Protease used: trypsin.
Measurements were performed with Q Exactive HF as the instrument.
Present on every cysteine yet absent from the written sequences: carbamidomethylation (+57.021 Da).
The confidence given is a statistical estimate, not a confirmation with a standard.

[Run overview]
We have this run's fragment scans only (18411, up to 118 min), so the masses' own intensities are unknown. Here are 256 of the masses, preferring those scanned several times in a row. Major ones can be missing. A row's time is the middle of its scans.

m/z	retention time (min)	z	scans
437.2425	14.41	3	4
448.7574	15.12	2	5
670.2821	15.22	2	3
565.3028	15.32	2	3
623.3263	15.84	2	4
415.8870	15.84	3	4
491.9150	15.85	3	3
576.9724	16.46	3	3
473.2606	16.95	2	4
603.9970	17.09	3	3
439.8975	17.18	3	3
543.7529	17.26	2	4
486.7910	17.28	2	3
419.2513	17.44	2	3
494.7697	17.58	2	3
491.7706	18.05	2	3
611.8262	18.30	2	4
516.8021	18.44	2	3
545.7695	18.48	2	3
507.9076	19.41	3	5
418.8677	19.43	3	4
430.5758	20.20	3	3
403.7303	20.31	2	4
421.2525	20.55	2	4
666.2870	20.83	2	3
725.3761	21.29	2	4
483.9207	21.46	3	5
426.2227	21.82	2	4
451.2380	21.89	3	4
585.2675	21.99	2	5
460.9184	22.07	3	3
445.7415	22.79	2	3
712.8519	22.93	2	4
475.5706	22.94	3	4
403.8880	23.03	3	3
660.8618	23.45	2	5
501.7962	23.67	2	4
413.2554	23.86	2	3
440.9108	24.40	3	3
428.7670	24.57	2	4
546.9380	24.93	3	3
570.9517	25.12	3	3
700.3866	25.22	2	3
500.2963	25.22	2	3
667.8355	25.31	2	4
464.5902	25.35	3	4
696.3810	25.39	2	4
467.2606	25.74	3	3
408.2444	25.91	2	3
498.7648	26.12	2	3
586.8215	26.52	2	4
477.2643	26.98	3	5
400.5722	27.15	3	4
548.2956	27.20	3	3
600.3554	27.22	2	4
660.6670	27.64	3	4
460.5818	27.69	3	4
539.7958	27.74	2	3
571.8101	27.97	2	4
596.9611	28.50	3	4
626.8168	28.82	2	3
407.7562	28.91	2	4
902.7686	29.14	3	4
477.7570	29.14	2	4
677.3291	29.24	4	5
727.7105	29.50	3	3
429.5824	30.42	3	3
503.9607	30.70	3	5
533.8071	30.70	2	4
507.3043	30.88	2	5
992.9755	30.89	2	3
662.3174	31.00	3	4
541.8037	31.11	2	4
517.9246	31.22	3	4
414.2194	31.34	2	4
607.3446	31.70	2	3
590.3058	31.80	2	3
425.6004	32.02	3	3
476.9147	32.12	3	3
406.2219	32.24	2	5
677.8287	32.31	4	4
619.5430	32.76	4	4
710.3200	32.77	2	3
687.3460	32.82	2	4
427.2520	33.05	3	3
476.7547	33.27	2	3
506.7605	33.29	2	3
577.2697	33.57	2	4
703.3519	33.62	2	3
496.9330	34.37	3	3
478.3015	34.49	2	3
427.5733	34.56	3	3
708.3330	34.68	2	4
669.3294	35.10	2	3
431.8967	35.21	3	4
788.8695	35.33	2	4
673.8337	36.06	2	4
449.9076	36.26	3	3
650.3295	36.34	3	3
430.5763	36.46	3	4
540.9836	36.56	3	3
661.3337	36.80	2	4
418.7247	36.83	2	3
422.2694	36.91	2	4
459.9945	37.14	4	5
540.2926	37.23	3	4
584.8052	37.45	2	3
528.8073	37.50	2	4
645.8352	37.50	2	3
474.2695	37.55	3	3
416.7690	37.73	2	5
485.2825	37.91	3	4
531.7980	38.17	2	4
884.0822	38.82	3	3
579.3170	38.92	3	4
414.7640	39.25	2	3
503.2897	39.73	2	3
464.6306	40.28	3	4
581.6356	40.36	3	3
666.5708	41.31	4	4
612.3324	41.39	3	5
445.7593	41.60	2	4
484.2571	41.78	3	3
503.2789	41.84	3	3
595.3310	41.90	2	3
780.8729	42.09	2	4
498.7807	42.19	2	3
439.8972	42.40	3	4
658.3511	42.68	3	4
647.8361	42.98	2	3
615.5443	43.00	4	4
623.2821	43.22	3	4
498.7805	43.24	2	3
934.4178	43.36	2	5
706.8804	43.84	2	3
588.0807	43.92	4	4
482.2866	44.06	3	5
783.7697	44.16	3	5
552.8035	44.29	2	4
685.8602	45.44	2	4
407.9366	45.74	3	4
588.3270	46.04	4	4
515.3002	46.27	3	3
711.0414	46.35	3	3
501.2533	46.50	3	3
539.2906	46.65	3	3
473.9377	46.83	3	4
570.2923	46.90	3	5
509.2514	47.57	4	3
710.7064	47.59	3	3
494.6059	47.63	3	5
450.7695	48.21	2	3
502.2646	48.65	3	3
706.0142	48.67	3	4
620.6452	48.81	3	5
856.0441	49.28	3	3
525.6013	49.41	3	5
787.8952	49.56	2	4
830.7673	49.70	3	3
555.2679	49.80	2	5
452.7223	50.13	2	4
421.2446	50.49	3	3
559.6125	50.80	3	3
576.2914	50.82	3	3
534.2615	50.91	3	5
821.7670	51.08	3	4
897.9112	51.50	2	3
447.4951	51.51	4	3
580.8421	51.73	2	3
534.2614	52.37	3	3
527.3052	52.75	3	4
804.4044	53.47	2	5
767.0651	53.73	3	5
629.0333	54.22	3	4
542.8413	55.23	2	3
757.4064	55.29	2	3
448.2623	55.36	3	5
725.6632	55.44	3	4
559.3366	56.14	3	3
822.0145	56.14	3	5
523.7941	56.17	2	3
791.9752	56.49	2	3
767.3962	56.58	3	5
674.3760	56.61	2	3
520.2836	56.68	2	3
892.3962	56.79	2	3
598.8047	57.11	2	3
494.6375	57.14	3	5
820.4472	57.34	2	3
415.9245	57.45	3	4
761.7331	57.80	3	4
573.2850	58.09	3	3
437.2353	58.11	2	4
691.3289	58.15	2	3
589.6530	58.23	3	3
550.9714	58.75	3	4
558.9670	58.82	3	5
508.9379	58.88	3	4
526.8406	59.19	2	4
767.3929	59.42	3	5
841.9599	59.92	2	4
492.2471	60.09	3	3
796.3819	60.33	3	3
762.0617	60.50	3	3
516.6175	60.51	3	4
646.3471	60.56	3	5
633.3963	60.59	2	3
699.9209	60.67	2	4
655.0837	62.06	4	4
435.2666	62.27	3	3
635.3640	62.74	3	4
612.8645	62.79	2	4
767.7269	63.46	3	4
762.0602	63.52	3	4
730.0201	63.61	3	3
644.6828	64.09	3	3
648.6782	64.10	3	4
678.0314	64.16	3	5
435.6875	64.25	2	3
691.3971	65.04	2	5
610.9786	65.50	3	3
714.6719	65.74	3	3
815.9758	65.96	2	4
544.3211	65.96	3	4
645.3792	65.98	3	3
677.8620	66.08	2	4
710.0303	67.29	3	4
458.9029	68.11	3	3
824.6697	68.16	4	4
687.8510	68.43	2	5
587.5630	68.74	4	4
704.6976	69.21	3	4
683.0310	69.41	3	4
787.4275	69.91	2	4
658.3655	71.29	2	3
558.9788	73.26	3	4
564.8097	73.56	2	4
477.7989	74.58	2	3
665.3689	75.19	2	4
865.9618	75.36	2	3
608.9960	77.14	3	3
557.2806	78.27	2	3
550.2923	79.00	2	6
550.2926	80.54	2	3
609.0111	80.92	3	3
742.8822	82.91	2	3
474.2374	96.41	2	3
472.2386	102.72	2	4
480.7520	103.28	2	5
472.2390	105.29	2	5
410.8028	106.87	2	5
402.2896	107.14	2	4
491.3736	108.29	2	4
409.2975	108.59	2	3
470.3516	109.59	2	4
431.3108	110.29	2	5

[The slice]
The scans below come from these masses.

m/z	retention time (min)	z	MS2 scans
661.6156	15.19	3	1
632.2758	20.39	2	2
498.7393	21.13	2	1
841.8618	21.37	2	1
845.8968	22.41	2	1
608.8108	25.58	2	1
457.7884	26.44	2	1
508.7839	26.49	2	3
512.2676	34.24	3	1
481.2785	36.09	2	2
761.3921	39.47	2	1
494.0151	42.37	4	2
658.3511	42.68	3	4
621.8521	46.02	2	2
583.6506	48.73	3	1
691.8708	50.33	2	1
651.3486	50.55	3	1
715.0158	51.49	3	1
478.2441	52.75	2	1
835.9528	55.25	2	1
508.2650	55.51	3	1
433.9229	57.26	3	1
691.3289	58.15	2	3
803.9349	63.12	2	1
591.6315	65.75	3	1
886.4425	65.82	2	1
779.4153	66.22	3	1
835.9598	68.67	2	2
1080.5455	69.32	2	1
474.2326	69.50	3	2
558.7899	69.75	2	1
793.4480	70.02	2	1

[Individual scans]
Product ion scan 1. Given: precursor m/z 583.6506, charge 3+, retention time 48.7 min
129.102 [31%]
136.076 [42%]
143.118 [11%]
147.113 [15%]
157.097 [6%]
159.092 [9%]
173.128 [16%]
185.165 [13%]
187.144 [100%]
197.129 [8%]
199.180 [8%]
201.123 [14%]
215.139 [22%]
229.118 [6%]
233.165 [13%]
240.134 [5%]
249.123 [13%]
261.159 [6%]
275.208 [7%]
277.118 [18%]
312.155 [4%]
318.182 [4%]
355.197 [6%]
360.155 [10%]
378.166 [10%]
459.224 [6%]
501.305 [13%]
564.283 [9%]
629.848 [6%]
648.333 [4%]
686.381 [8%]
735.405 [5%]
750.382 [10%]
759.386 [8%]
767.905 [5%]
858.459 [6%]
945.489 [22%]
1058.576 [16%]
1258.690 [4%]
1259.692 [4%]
Plausible peptides:
1. TIFETVISVEEPEKK (confidence 0.99)
Peak labels:
mz,ion
129.102,y1-H2O
147.113,y1
173.128,int. TV-CO
187.144,a2
197.129,b2-H2O
201.123,int. TV
215.139,b2
229.118,int. VE
233.165,int. IF-CO
249.123,int. FE-CO
261.159,int. IF
275.208,y2
277.118,int. FE
355.197,int. PEK
360.155,int. FET-H2O
378.166,int. FET
501.305,y4
629.848,y11 2+
759.386,y6
767.905,y13 2+
858.459,y7
945.489,y8
1058.576,y9
1258.690,y11
1259.692,y11 isotope

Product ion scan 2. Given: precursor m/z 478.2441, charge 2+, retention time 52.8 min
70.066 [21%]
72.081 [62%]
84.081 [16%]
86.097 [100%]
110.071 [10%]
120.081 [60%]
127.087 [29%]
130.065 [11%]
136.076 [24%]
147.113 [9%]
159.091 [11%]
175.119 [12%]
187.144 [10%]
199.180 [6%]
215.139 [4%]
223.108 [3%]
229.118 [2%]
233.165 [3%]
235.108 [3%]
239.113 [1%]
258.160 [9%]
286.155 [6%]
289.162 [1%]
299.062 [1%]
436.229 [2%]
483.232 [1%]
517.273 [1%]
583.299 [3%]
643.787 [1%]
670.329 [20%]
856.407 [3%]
Plausible peptides:
1. VWSFFNR (confidence 0.99)
Peak labels:
mz,ion
72.081,imm(V)
120.081,imm(F)
159.091,imm(W)
175.119,y1
235.108,int. SF
258.160,a2
286.155,b2
289.162,y2
436.229,y3
583.299,y4
670.329,y5
856.407,y6

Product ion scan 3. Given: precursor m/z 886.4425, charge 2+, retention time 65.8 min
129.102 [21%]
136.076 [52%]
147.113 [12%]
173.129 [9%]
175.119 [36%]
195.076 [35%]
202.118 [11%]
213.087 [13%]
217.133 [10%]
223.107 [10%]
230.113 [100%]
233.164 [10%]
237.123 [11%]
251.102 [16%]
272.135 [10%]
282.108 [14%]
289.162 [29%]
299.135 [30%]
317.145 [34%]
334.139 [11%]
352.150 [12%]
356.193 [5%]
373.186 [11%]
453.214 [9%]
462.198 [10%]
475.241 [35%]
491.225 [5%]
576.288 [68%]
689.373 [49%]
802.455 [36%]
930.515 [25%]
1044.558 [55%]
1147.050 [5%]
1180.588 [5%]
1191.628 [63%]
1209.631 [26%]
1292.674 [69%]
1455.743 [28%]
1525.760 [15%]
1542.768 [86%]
Plausible peptides:
1. TQSYTFNQLLTWNR (confidence 0.99)
Peak labels:
mz,ion
136.076,imm(Y)
175.119,y1
202.118,a2
213.087,b2-NH3
223.107,int. SY-CO
230.113,b2
251.102,int. SY
272.135,y2-NH3
289.162,y2
299.135,b3-H2O
317.145,b3
334.139,int. SYT-H2O
352.150,int. SYT
356.193,int. NQL
462.198,b4-H2O
475.241,y3
491.225,int. TFNQ
576.288,y4
689.373,y5
802.455,y6
930.515,y7
1044.558,y8
1191.628,y9
1292.674,y10
1455.743,y11
1542.768,y12

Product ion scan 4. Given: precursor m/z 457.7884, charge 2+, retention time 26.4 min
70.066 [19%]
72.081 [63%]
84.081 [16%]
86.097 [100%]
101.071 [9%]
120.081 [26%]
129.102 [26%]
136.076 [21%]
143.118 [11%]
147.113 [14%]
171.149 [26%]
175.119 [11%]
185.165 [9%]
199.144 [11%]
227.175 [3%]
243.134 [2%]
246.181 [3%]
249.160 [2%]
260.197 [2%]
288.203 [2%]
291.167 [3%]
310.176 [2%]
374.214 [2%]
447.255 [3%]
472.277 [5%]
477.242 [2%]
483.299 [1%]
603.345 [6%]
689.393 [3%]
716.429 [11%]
Plausible peptides:
1. VVLGVGVGSK (confidence 0.85)
2. another sequence or form (confidence 0.15)
Peak labels:
mz,ion
72.081,imm(V)
84.081,imm(K-NH3)
86.097,imm(L/I)
129.102,y1-H2O
147.113,y1
171.149,a2
199.144,b2
291.167,y3
447.255,y5
603.345,y7
716.429,y8

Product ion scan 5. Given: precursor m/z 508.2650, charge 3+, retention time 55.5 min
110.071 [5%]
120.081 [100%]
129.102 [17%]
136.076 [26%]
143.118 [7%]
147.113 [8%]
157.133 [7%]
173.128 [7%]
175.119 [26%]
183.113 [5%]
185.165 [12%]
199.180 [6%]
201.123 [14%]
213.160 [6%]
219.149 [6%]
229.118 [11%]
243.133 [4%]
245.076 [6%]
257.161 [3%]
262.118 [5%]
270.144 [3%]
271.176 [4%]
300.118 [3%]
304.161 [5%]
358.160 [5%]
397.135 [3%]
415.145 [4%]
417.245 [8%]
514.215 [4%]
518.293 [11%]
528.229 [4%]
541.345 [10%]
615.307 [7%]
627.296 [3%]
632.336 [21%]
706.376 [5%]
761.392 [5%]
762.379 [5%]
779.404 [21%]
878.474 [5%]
Plausible peptides:
1. LDESTVVFNTLER (confidence 0.99)
Peak labels:
mz,ion
120.081,imm(F)
175.119,y1
201.123,a2
229.118,b2
243.133,int. LE
245.076,int. DE
262.118,int. FN
304.161,y2
358.160,b3
417.245,y3
518.293,y4
528.229,b5-H2O
615.307,y5-NH3
627.296,b6-H2O
632.336,y5
761.392,y6-H2O
762.379,y6-NH3
779.404,y6
878.474,y7

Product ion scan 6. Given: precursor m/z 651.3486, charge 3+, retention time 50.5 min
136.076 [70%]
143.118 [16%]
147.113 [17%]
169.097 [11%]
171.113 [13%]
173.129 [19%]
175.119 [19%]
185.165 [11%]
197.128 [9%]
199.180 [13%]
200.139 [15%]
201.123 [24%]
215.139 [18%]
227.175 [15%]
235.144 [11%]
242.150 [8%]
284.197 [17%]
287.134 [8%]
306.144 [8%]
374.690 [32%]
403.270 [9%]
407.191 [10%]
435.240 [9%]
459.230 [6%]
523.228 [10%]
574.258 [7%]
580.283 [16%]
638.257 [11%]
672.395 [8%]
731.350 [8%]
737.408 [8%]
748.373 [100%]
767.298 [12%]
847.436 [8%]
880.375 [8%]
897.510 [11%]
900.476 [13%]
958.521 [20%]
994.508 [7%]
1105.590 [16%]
Plausible peptides:
1. KTTDLLNTAFVPAGSNFR (confidence 0.90)
Peak labels:
mz,ion
175.119,y1
287.134,int. NTA
374.690,y7 2+
435.240,b8-H2O 2+
574.258,int. PAGSNF
580.283,y5
672.395,b6
731.350,y7-NH3
748.373,y7
847.436,y8
958.521,b9
994.508,y9
1105.590,b10

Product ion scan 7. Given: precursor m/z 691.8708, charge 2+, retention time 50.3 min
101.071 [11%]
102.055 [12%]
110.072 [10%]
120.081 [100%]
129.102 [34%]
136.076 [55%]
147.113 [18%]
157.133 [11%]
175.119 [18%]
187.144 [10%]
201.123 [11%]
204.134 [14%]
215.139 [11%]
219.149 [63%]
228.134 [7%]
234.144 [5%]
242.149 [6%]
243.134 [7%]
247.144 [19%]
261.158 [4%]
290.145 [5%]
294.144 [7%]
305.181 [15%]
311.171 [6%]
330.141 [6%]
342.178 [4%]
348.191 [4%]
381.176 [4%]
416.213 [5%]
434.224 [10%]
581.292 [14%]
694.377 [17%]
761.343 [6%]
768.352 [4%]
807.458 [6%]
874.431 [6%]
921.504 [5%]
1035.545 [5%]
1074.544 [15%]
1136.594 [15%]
Plausible peptides:
1. FVTNNILFETGK (confidence 0.99)
Peak labels:
mz,ion
102.055,imm(E)
120.081,imm(F)
129.102,y1-H2O
147.113,y1
201.123,int. VT
204.134,y2
219.149,a2
228.134,int. NI
247.144,b2
261.158,int. LF
305.181,y3
330.141,int. TNN
342.178,int. NNI
348.191,b3
416.213,y4-H2O
434.224,y4
581.292,y5
694.377,y6
807.458,y7
921.504,y8
1035.545,y9
1136.594,y10

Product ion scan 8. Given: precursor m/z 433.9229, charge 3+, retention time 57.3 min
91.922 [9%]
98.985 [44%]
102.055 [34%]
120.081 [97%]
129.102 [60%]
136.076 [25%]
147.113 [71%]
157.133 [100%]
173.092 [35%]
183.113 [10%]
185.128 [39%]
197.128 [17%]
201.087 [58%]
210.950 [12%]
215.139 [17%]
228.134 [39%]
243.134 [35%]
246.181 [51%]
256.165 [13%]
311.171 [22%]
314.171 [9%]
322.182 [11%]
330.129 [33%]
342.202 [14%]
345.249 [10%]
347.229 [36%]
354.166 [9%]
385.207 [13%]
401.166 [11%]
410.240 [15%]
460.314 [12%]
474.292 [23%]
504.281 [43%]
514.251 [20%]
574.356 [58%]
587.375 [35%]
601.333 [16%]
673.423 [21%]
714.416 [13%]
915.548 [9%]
Plausible peptides:
1. AIAEELVNLTVK (confidence 0.99)
Peak labels:
mz,ion
102.055,imm(E)
129.102,y1-H2O
147.113,y1
157.133,a2
185.128,b2
246.181,y2
256.165,b3
314.171,int. IAE
330.129,int. AEE
342.202,int. ELV
347.229,y3
385.207,b4
410.240,y11 3+
460.314,y4
514.251,b5
574.356,y5
673.423,y6
915.548,y8

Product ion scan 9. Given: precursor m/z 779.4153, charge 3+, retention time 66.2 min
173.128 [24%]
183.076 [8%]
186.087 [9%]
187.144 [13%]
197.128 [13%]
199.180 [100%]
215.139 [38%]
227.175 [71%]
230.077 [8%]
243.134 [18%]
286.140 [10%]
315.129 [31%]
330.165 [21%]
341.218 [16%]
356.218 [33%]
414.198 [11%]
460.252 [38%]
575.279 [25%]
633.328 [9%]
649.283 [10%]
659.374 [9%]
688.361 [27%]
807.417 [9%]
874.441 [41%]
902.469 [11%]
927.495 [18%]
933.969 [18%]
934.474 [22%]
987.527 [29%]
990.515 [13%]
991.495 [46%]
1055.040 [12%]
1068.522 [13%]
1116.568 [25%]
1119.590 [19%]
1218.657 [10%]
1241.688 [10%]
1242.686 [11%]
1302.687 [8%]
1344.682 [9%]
Plausible peptides:
1. LLEIGAEDYIVKPFNPM(ox)ELK selected as M+1 (confidence 0.90)
Peak labels:
mz,ion
199.180,a2
227.175,b2
356.218,b3
633.328,y5
927.495,y8-CH4SO
933.969,y16 2+
934.474,y16 2+ isotope
990.515,y17 2+
991.495,y8
1055.040,y18 2+
1119.590,y9
1218.657,y10

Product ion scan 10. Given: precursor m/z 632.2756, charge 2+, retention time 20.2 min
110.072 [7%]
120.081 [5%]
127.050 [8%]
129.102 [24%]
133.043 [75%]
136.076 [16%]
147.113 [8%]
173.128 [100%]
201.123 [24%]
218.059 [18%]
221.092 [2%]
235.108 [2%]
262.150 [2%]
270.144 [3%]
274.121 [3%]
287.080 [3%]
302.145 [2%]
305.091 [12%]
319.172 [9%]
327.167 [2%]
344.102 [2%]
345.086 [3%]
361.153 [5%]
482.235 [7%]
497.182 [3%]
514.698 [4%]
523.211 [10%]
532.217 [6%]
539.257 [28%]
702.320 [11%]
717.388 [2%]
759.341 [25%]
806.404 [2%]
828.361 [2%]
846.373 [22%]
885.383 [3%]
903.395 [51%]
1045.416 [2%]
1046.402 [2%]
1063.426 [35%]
Plausible peptides:
1. SLCGSGYGYGSR (confidence 0.99)
Peak labels:
mz,ion
133.043,imm(C(cam))
136.076,imm(Y)
173.128,a2
201.123,b2
218.059,int. CG
221.092,int. GY
262.150,y2
274.121,int. LC
287.080,int. CGS-H2O
302.145,y3-NH3
305.091,int. CGS
319.172,y3
361.153,b3
482.235,y4
523.211,y10-H2O 2+
532.217,y10 2+
539.257,y5
702.320,y6
759.341,y7
828.361,y8-H2O
846.373,y8
885.383,y9-H2O
903.395,y9
1045.416,y10-H2O
1046.402,y10-NH3
1063.426,y10

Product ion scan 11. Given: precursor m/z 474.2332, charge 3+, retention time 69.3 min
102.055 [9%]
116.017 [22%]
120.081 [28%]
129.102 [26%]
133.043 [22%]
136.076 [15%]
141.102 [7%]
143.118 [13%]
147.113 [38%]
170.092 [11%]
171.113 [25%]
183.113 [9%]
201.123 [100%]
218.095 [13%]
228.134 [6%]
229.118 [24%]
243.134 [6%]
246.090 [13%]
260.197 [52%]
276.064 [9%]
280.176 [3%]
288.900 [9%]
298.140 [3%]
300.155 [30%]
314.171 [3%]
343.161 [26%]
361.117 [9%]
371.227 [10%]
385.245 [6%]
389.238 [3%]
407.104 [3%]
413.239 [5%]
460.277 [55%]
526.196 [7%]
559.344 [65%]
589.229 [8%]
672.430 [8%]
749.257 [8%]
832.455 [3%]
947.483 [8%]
Plausible peptides:
1. DLNMDCIVAEIK (confidence 0.99)
Peak labels:
mz,ion
102.055,imm(E)
129.102,y1-H2O
133.043,imm(C(cam))
143.118,int. VA-CO
147.113,y1
171.113,int. VA
201.123,a2
218.095,int. NM-CO
228.134,int. LN
229.118,b2
243.134,int. EI
246.090,int. NM
260.197,y2
276.064,int. DC
280.176,y5 2+
300.155,int. VAE
314.171,int. AEI
343.161,b3
361.117,int. NMD
371.227,y3-H2O
389.238,y3
407.104,int. MDC
413.239,int. IVAE
460.277,y4
559.344,y5
589.229,b5
672.430,y6
749.257,b6
832.455,y7
947.483,y8

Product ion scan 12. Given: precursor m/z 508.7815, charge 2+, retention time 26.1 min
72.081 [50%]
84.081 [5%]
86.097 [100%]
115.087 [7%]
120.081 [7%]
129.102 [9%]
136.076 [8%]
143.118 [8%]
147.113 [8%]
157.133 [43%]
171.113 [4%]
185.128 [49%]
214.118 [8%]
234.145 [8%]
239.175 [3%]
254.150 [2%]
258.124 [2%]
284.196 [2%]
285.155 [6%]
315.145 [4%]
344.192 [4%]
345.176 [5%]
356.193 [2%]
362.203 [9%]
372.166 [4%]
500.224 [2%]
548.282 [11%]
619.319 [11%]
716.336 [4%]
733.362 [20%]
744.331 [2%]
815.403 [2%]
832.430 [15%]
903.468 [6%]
Plausible peptides:
1. LAVNAWQSK (confidence 0.99)
Peak labels:
mz,ion
72.081,imm(V)
84.081,imm(K-NH3)
86.097,imm(L/I)
129.102,y1-H2O
143.118,int. AV-CO
147.113,y1
157.133,a2
171.113,int. AV
185.128,b2
214.118,int. VN
234.145,y2
258.124,int. AW
284.196,b3
285.155,int. AVN
315.145,int. WQ
344.192,y3-H2O
345.176,y3-NH3
356.193,int. AVNA
362.203,y3
372.166,int. NAW
500.224,int. NAWQ
548.282,y4
619.319,y5
716.336,y6-NH3
733.362,y6
815.403,y7-NH3
832.430,y7
903.468,y8

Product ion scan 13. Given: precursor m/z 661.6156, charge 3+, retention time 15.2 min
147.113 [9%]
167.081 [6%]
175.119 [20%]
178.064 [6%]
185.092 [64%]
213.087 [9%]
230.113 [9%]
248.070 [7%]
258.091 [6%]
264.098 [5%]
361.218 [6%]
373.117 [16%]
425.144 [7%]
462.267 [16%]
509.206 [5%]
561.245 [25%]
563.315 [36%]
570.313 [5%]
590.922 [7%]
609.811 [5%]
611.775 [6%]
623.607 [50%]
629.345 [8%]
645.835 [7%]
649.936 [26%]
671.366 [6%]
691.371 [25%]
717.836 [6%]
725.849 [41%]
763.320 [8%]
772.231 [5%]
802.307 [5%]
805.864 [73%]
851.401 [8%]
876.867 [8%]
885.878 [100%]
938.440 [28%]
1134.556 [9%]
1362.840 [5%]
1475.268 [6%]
Plausible peptides:
1. DPCCCRPVSCQTTVSR (confidence 0.99)
Peak labels:
mz,ion
175.119,y1
185.092,a2
213.087,b2
230.113,int. QT
248.070,int. SC
258.091,int. PC
361.218,y3
373.117,b3
425.144,b6 2+
462.267,y4
563.315,y5
590.922,y14 3+
645.835,y11 2+
691.371,y6
725.849,y12 2+
805.864,y13 2+
851.401,y7
876.867,y14-H2O 2+
885.878,y14 2+
938.440,y8
1134.556,y10

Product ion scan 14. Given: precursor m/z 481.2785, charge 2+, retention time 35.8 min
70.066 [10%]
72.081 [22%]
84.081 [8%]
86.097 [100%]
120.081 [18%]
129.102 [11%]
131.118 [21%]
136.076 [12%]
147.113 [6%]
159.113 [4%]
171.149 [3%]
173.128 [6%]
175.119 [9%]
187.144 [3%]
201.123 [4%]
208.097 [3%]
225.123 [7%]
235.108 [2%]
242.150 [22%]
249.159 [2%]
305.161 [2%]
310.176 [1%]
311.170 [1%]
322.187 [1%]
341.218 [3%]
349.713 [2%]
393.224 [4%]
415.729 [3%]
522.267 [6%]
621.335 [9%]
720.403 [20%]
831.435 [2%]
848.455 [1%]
Plausible peptides:
1. LQVVEAFR (confidence 0.99)
Peak labels:
mz,ion
72.081,imm(V)
86.097,imm(L/I)
120.081,imm(F)
175.119,y1
225.123,b2-NH3
242.150,b2
305.161,y2-NH3
311.170,y5 2+
322.187,y2
341.218,b3
393.224,y3
415.729,y7-H2O 2+
522.267,y4
621.335,y5
720.403,y6
831.435,y7-NH3
848.455,y7

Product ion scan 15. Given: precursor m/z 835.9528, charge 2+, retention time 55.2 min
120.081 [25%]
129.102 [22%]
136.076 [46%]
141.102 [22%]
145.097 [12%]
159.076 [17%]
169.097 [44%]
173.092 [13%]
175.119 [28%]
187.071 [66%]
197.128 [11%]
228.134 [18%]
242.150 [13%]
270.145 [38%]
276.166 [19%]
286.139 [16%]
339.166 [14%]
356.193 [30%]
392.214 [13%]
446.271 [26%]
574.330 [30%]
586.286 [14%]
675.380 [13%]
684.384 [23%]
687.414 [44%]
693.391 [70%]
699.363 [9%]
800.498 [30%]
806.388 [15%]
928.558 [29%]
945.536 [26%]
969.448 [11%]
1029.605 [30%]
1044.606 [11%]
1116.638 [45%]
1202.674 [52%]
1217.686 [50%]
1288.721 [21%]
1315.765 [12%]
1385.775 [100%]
Plausible peptides:
1. DAVPATSTQILQGITR (confidence 0.90)
Peak labels:
mz,ion
141.102,int. PA-CO
145.097,int. AT-CO
159.076,a2
169.097,int. PA
173.092,int. AT
175.119,y1
187.071,b2
197.128,int. VP
242.150,int. QI
270.145,int. PAT
276.166,y2
286.139,b3
446.271,y4
574.330,y5
586.286,int. PATSTQ
684.384,y13-H2O 2+
687.414,y6
693.391,y13 2+
800.498,y7
928.558,y8
1029.605,y9
1116.638,y10
1217.686,y11
1288.721,y12
1385.775,y13

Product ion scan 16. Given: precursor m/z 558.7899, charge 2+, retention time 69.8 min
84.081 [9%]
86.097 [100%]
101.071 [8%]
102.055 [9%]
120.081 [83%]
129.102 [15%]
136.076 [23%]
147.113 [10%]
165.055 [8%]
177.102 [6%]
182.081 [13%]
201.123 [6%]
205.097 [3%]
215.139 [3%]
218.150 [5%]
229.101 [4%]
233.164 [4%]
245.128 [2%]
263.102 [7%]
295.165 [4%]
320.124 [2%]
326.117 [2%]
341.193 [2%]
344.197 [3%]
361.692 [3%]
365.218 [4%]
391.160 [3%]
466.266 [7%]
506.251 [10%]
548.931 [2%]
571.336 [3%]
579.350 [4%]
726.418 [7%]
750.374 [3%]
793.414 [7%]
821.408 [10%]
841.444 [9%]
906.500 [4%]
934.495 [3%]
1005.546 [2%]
Plausible peptides:
1. M(ox)KDFLTAFK (confidence 0.80)
2. another sequence or form (confidence 0.20)
Peak labels:
mz,ion
84.081,imm(K-NH3)
86.097,imm(L/I)
120.081,imm(F)
129.102,y1-H2O
147.113,y1
215.139,int. LT
263.102,int. DF
365.218,y3
391.160,b3
466.266,y4
579.350,y5
726.418,y6
841.444,y7

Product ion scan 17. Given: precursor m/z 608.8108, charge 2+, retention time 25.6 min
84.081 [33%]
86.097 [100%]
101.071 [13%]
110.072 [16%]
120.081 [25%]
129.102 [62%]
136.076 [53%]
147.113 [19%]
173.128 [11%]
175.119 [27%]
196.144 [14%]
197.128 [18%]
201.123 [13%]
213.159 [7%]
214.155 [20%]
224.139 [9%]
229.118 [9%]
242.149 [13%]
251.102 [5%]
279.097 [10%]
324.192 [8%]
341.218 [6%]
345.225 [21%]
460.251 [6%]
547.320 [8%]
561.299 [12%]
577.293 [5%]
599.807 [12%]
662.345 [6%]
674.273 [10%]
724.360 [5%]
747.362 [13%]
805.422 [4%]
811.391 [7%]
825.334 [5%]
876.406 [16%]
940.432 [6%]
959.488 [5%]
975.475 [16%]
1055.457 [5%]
Plausible peptides:
1. QLVEADTN(deam)GLR (confidence 0.99)
Peak labels:
mz,ion
86.097,imm(L/I)
101.071,a1
175.119,y1
201.123,int. VE-CO
213.159,int. LV
214.155,a2
224.139,b2-H2O
229.118,int. VE
242.149,b2
324.192,b3-NH3
341.218,b3
345.225,y3
460.251,y4
561.299,y5
599.807,precursor-H2O 2+
747.362,y7
876.406,y8
975.475,y9

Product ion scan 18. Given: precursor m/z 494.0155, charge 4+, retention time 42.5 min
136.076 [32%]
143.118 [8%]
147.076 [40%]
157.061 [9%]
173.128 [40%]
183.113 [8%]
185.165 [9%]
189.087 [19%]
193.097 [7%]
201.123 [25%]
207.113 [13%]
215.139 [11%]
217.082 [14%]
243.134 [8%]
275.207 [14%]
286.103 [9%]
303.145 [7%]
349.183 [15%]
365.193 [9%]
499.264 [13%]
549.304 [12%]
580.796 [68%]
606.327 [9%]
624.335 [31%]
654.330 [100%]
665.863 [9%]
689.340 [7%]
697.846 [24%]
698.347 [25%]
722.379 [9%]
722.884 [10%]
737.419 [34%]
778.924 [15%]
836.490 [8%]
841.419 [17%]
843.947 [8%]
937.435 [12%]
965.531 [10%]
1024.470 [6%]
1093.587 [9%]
Plausible peptides:
1. LSSELNHVQEVLEGYKK (confidence 0.99)
Peak labels:
mz,ion
136.076,imm(Y)
173.128,a2
183.113,b2-H2O
201.123,b2
275.207,y2
365.193,int. LNH
606.327,y5-H2O
624.335,y5
722.379,y12 2+
722.884,y12 2+ isotope
737.419,y6
778.924,y13 2+
836.490,y7
965.531,y8
1093.587,y9

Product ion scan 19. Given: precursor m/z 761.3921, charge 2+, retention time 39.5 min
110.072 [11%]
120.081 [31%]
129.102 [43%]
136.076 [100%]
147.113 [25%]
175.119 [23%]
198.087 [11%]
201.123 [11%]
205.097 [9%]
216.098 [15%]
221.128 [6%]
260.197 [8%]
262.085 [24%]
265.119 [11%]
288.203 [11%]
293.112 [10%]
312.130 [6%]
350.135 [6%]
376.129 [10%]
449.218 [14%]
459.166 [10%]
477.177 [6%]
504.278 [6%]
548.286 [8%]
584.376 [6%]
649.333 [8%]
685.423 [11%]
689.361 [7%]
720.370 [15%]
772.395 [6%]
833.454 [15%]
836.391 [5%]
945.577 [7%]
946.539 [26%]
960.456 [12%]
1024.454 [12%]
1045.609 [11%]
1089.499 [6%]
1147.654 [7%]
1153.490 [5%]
Plausible peptides:
1. M(ox)NNTVLLATVCAAK (confidence 0.99)
Peak labels:
mz,ion
129.102,y1-H2O
147.113,y1
198.087,b2-CH4SO
201.123,y2-NH3
262.085,b2
312.130,b3-CH4SO
376.129,b3
449.218,y4
459.166,b4-H2O
477.177,b4
548.286,y5
649.333,y6
720.370,y7
833.454,y8
946.539,y9
1045.609,y10
Probably mixed in: GFYEGMM(ox)NASELR (2+), giving y1 175.119, b2 205.097, y2 288.203, y4 504.278, y6 689.361, y7 836.391, y9 1024.454, y10 1153.490

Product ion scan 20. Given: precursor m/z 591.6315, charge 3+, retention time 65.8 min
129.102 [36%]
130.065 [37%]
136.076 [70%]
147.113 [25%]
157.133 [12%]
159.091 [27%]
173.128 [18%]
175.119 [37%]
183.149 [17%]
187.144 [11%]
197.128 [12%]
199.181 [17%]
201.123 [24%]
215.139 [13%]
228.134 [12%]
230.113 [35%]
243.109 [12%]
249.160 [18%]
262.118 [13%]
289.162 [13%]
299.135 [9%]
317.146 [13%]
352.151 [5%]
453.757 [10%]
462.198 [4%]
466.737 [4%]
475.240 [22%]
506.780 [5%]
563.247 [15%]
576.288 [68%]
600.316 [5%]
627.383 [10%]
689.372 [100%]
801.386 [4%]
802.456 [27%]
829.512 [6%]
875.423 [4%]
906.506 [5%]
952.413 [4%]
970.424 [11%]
Plausible peptides:
1. TQSYTFNQLLTWNR selected as M+1 (confidence 0.99)
Peak labels:
mz,ion
136.076,imm(Y)
159.091,imm(W)
175.119,y1
187.144,int. LT-CO
197.128,int. LT-H2O
215.139,int. LT
230.113,b2
243.109,int. NQ
262.118,int. FN
289.162,y2
299.135,b3-H2O
317.146,b3
352.151,int. SYT
462.198,b4-H2O
475.240,y3
563.247,b5-H2O
576.288,y4
689.372,y5
802.456,y6
952.413,b8-H2O
970.424,b8

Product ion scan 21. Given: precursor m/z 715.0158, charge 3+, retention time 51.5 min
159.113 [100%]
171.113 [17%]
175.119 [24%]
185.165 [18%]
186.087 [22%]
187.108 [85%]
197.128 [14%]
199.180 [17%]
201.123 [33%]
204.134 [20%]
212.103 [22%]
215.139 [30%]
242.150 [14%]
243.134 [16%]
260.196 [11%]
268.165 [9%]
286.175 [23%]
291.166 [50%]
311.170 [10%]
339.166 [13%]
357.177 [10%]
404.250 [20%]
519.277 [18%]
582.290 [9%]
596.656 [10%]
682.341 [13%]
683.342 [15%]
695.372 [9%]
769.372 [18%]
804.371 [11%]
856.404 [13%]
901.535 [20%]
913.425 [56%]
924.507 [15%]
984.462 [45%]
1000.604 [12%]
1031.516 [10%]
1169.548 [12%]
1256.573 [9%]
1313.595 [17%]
Plausible peptides:
1. SVVSTGLWGSGQAGSSYDISGK (confidence 0.99)
Peak labels:
mz,ion
159.113,a2
171.113,int. GL
186.087,int. GQ
187.108,b2
201.123,int. IS
204.134,y2
268.165,b3-H2O
286.175,b3
291.166,y3
404.250,y4
519.277,y5
682.341,y6
769.372,y7
856.404,y8
913.425,y9
984.462,y10
1031.516,b11
1169.548,y12
1256.573,y13
1313.595,y14

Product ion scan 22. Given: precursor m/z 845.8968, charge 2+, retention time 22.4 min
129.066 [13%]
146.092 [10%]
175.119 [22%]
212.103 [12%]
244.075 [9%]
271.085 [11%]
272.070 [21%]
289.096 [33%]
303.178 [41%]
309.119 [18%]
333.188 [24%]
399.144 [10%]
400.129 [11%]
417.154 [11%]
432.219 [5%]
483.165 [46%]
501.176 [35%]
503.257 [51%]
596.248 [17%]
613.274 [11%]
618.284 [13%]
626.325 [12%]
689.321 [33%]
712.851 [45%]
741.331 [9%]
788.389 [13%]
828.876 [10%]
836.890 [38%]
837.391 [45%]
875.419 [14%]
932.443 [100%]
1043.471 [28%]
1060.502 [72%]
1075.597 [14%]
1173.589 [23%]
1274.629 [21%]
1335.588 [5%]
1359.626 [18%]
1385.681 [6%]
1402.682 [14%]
Plausible peptides:
1. QCQTLQGSVADAEQR (confidence 0.99)
Peak labels:
mz,ion
175.119,y1
271.085,b2-H2O
272.070,b2-NH3
289.096,b2
303.178,y2
399.144,b3-H2O
400.129,b3-NH3
417.154,b3
432.219,y3
501.176,b4-NH3
503.257,y4
613.274,b5-H2O
618.284,y5
689.321,y6
741.331,b6-H2O
788.389,y7
836.890,precursor-H2O 2+
837.391,precursor-H2O 2+ isotope
875.419,y8
932.443,y9
1043.471,y10-NH3
1060.502,y10
1173.589,y11
1274.629,y12
1402.682,y13

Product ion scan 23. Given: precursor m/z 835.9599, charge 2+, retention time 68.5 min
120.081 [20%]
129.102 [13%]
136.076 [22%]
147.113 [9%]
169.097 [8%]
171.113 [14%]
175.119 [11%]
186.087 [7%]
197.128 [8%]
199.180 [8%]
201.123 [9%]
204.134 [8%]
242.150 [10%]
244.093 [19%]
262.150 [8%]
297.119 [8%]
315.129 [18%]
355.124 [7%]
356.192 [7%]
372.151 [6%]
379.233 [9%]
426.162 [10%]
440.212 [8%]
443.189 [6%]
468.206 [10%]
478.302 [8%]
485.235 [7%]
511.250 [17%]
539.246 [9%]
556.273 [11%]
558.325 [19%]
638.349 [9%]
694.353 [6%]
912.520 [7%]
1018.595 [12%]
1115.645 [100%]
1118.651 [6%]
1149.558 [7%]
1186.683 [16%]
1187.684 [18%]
Plausible peptides:
1. LGANEAPPAIVSSFLGK (confidence 0.99)
Peak labels:
mz,ion
120.081,imm(F)
129.102,y1-H2O
147.113,y1
169.097,int. AP
171.113,b2
186.087,int. AN
204.134,y2
242.150,b3
244.093,int. NE
297.119,int. ANE-H2O
315.129,int. ANE
356.192,b4
372.151,int. GANE
379.233,int. PPAI
468.206,b5-NH3
478.302,int. PPAIV
485.235,b5
539.246,b6-NH3
556.273,b6
558.325,y11 2+
638.349,y6
1018.595,y10
1115.645,y11
1186.683,y12
1187.684,y12 isotope

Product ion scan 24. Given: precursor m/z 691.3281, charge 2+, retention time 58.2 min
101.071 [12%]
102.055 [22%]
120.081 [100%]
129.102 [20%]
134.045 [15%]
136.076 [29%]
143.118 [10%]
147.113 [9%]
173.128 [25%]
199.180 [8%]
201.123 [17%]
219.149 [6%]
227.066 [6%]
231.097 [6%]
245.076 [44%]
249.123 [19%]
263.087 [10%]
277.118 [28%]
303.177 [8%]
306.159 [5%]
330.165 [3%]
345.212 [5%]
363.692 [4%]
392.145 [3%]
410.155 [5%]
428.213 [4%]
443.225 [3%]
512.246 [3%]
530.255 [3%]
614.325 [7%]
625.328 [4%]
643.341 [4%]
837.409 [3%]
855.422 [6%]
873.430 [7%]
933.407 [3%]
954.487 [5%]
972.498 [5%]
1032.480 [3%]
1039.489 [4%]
Plausible peptides:
1. TVGSGQITEVFED (confidence 0.99)
Peak labels:
mz,ion
101.071,imm(Q)
102.055,imm(E)
120.081,imm(F)
134.045,y1
173.128,a2
201.123,b2
231.097,int. TE
245.076,y2-H2O
249.123,int. FE-CO
263.087,y2
277.118,int. FE
330.165,int. TEV
392.145,y3-H2O
410.155,y3
512.246,b6-H2O
530.255,b6
625.328,b7-H2O
643.341,b7
855.422,b9-H2O
873.430,b9
954.487,b10-H2O
972.498,b10

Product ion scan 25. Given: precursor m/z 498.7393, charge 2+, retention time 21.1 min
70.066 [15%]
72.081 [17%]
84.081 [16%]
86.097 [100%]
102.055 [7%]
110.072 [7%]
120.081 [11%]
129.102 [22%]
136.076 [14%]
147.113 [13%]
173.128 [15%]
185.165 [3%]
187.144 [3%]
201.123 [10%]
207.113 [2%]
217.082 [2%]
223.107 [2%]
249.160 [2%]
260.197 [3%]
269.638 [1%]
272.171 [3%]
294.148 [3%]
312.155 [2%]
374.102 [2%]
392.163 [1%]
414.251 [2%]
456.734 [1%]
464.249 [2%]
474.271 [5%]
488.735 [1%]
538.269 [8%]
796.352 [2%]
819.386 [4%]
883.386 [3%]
Plausible peptides:
1. ISEEPFM(ox)K (confidence 0.98)
Peak labels:
mz,ion
70.066,imm(P)
84.081,imm(K-NH3)
86.097,imm(L/I)
102.055,imm(E)
120.081,imm(F)
129.102,y1-H2O
147.113,y1
173.128,a2
201.123,b2
217.082,int. SE
269.638,y4 2+
294.148,y2
312.155,b3-H2O
392.163,int. PFM(ox)
474.271,y4-CH4SO
538.269,y4
796.352,y6
819.386,y7-CH4SO
883.386,y7

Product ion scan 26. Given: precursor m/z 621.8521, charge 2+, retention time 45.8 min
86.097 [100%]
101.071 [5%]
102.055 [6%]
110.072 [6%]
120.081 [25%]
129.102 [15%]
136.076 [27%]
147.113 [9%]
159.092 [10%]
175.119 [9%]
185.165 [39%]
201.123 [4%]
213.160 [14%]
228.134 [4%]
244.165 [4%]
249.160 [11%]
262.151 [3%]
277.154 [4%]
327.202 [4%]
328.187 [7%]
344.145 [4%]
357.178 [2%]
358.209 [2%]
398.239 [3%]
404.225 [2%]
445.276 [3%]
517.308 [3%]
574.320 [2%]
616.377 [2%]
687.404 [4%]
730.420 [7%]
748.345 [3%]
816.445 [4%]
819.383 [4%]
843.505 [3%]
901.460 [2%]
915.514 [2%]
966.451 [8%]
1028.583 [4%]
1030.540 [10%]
Plausible peptides:
1. IVDVEIENLAK (confidence 0.99)
Peak labels:
mz,ion
86.097,imm(L/I)
102.055,imm(E)
129.102,y1-H2O
147.113,y1
185.165,a2
201.123,y2-NH3
213.160,b2
228.134,int. NL
328.187,b3
344.145,int. DVE
357.178,int. IEN
445.276,y4
574.320,y5
687.404,y6
816.445,y7
915.514,y8
1030.540,y9

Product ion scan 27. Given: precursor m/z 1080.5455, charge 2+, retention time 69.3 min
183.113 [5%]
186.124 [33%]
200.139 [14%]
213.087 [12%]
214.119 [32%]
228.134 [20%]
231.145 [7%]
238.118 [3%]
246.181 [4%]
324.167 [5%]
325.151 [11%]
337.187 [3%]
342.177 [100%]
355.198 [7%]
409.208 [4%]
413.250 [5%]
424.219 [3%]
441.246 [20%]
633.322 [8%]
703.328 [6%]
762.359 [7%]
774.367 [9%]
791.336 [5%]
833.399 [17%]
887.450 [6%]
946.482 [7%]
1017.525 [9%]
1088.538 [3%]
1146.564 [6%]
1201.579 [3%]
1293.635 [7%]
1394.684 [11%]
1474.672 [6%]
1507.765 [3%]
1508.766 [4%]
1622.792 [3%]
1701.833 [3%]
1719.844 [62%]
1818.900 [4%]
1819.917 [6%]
Plausible peptides:
1. NVQVPDITFEAIAENSADVK (confidence 0.99)
Peak labels:
mz,ion
186.124,a2
200.139,int. VQ-CO
213.087,int. PD
214.119,b2
228.134,int. VQ
246.181,y2
324.167,b3-H2O
325.151,b3-NH3
342.177,b3
413.250,a4
424.219,b4-NH3
441.246,b4
633.322,y6
703.328,int. PDITFE
762.359,y7
833.399,y8
946.482,y9
1017.525,y10
1146.564,y11
1293.635,y12
1394.684,y13
1507.765,y14
1508.766,y14 isotope
1622.792,y15
1701.833,y16-H2O
1719.844,y16
1818.900,y17
1819.917,y17 isotope

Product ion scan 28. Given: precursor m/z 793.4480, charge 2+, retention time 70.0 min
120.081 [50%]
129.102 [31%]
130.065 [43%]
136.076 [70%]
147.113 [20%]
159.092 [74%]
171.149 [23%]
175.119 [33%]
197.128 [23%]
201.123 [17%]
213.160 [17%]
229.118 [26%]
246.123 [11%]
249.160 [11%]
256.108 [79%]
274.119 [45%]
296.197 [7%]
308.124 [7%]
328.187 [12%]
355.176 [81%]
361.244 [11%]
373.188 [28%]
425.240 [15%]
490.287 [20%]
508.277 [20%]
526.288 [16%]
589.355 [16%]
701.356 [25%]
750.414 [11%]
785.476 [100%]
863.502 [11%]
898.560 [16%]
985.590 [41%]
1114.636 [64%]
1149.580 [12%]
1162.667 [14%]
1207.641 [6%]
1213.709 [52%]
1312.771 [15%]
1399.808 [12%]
Plausible peptides:
1. WSVVESLPVVETIK (confidence 0.99)
Peak labels:
mz,ion
129.102,y1-H2O
147.113,y1
159.092,imm(W)
197.128,int. PV
201.123,int. SL
229.118,int. VE
246.123,a2
256.108,b2-H2O
274.119,b2
296.197,int. PVV
328.187,int. VVE
355.176,b3-H2O
361.244,y3
373.188,b3
425.240,int. PVVE
490.287,y4
526.288,int. PVVET
589.355,y5
785.476,y7
898.560,y8
985.590,y9
1114.636,y10
1207.641,b11-H2O
1213.709,y11
1312.771,y12
1399.808,y13

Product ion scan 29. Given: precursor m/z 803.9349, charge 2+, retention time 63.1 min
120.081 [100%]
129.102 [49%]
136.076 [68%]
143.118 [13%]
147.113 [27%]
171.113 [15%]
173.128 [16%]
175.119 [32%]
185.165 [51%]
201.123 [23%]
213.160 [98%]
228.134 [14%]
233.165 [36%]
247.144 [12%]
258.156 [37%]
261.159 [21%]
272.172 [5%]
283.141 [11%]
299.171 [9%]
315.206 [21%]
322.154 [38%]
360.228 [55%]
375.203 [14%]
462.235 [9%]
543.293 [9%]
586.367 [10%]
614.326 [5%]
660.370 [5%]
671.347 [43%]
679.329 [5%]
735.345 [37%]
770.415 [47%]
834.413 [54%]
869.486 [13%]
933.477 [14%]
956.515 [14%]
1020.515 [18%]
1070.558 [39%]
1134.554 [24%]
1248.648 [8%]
Plausible peptides:
1. LVFINSVVGGAIDM(ox)R (confidence 0.99)
Peak labels:
mz,ion
120.081,imm(F)
175.119,y1
185.165,a2
213.160,b2
228.134,int. IN
233.165,int. FI-CO
247.144,int. VF
258.156,y2-CH4SO
261.159,int. FI
299.171,int. GGAI
322.154,y2
360.228,b3
375.203,int. FIN
462.235,int. FINS
614.326,y6-CH4SO
671.347,y7-CH4SO
735.345,y7
770.415,y8-CH4SO
834.413,y8
869.486,y9-CH4SO
933.477,y9
956.515,y10-CH4SO
1020.515,y10
1070.558,y11-CH4SO
1134.554,y11

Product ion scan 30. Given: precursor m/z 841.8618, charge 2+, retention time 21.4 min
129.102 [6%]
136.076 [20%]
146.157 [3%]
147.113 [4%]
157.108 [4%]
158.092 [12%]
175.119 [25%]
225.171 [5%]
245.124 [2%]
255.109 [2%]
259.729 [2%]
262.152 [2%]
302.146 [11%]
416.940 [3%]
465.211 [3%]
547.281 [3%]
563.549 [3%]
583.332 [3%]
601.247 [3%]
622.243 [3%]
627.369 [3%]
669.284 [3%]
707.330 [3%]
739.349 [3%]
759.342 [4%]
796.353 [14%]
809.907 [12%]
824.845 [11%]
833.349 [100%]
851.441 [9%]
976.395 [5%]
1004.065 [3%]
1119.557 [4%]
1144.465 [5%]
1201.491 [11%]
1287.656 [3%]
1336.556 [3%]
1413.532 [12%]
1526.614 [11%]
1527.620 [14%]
Plausible peptides:
1. RLGCGYGCGYGYGSR (confidence 0.95)
Peak labels:
mz,ion
136.076,imm(Y)
157.108,y1-H2O
158.092,y1-NH3
175.119,y1
245.124,y2-NH3
262.152,y2
302.146,y3-NH3
465.211,y4-NH3
601.247,b11 2+
707.330,b6
759.342,y7
833.349,precursor-NH3 2+
976.395,y9
1144.465,b10
1201.491,b11
1413.532,y13
1526.614,y14
1527.620,y14 isotope

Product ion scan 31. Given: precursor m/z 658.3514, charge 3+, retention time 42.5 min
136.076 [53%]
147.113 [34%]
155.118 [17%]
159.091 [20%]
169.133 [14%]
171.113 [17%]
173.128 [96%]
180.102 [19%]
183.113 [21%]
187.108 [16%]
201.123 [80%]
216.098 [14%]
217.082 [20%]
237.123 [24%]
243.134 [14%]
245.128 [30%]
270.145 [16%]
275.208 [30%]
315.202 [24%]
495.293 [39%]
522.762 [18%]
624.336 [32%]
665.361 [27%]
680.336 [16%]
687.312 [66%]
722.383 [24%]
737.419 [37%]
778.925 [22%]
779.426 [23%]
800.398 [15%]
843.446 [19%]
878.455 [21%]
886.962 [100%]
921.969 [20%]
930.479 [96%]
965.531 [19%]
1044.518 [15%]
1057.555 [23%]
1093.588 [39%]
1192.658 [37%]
Same neutral mass as scan 18, in a different charge state and at about the same time. Recurring here: that scan's b2, y2, y5, y6, y8, y9, y12 2+ and y13 2+.
Plausible peptides:
1. LSSELNHVQEVLEGYKK (confidence 0.99)
Peak labels:
mz,ion
136.076,imm(Y)
147.113,y1
173.128,a2
183.113,b2-H2O
201.123,b2
217.082,int. SE
243.134,int. EL
270.145,b3-H2O
275.208,y2
495.293,y4
624.336,y5
665.361,y11 2+
722.383,y12 2+
737.419,y6
778.925,y13 2+
779.426,y13 2+ isotope
843.446,y14 2+
878.455,y15-NH3 2+
886.962,y15 2+
921.969,y16-NH3 2+
930.479,y16 2+
965.531,y8
1093.588,y9
1192.658,y10

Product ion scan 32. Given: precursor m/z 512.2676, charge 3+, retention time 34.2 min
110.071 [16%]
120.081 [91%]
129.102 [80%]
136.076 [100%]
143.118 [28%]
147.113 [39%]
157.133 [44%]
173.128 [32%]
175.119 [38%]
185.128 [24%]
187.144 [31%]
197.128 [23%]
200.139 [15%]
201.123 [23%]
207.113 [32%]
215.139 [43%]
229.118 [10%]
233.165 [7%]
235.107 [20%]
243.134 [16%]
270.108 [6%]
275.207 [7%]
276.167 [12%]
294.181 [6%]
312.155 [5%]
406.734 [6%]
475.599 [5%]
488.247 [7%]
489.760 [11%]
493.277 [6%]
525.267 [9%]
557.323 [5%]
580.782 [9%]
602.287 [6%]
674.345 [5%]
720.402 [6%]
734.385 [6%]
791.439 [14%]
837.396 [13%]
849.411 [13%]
Plausible peptides:
1. ELLESLDAECVKK selected as M+1 (confidence 0.90)
Peak labels:
mz,ion
129.102,y1-H2O
147.113,y1
215.139,a2
243.134,b2
275.207,y2
525.267,y9 2+
580.782,y10-H2O 2+
734.385,y6
849.411,y7

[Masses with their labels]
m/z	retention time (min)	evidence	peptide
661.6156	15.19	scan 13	DPCCCRPVSCQTTVSR
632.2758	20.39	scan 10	SLCGSGYGYGSR
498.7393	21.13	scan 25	ISEEPFM(ox)K
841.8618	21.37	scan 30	RLGCGYGCGYGYGSR
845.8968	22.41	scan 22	QCQTLQGSVADAEQR
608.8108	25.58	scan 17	QLVEADTN(deam)GLR
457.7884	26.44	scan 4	VVLGVGVGSK
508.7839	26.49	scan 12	LAVNAWQSK
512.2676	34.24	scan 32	ELLESLDAECVKK selected as M+1
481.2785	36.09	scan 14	LQVVEAFR
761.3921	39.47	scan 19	M(ox)NNTVLLATVCAAK
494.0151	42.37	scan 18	LSSELNHVQEVLEGYKK
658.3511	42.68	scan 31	LSSELNHVQEVLEGYKK
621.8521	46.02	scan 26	IVDVEIENLAK
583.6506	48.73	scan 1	TIFETVISVEEPEKK
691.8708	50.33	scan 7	FVTNNILFETGK
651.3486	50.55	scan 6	KTTDLLNTAFVPAGSNFR
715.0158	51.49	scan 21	SVVSTGLWGSGQAGSSYDISGK
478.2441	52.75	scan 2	VWSFFNR
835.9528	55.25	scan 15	DAVPATSTQILQGITR
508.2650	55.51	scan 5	LDESTVVFNTLER
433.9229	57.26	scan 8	AIAEELVNLTVK
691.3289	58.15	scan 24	TVGSGQITEVFED
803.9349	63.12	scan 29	LVFINSVVGGAIDM(ox)R
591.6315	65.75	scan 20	TQSYTFNQLLTWNR selected as M+1
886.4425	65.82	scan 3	TQSYTFNQLLTWNR
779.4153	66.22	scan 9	LLEIGAEDYIVKPFNPM(ox)ELK selected as M+1
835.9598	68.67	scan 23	LGANEAPPAIVSSFLGK
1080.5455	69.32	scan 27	NVQVPDITFEAIAENSADVK
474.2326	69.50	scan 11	DLNMDCIVAEIK
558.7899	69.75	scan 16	M(ox)KDFLTAFK (uncertain)
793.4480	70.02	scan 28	WSVVESLPVVETIK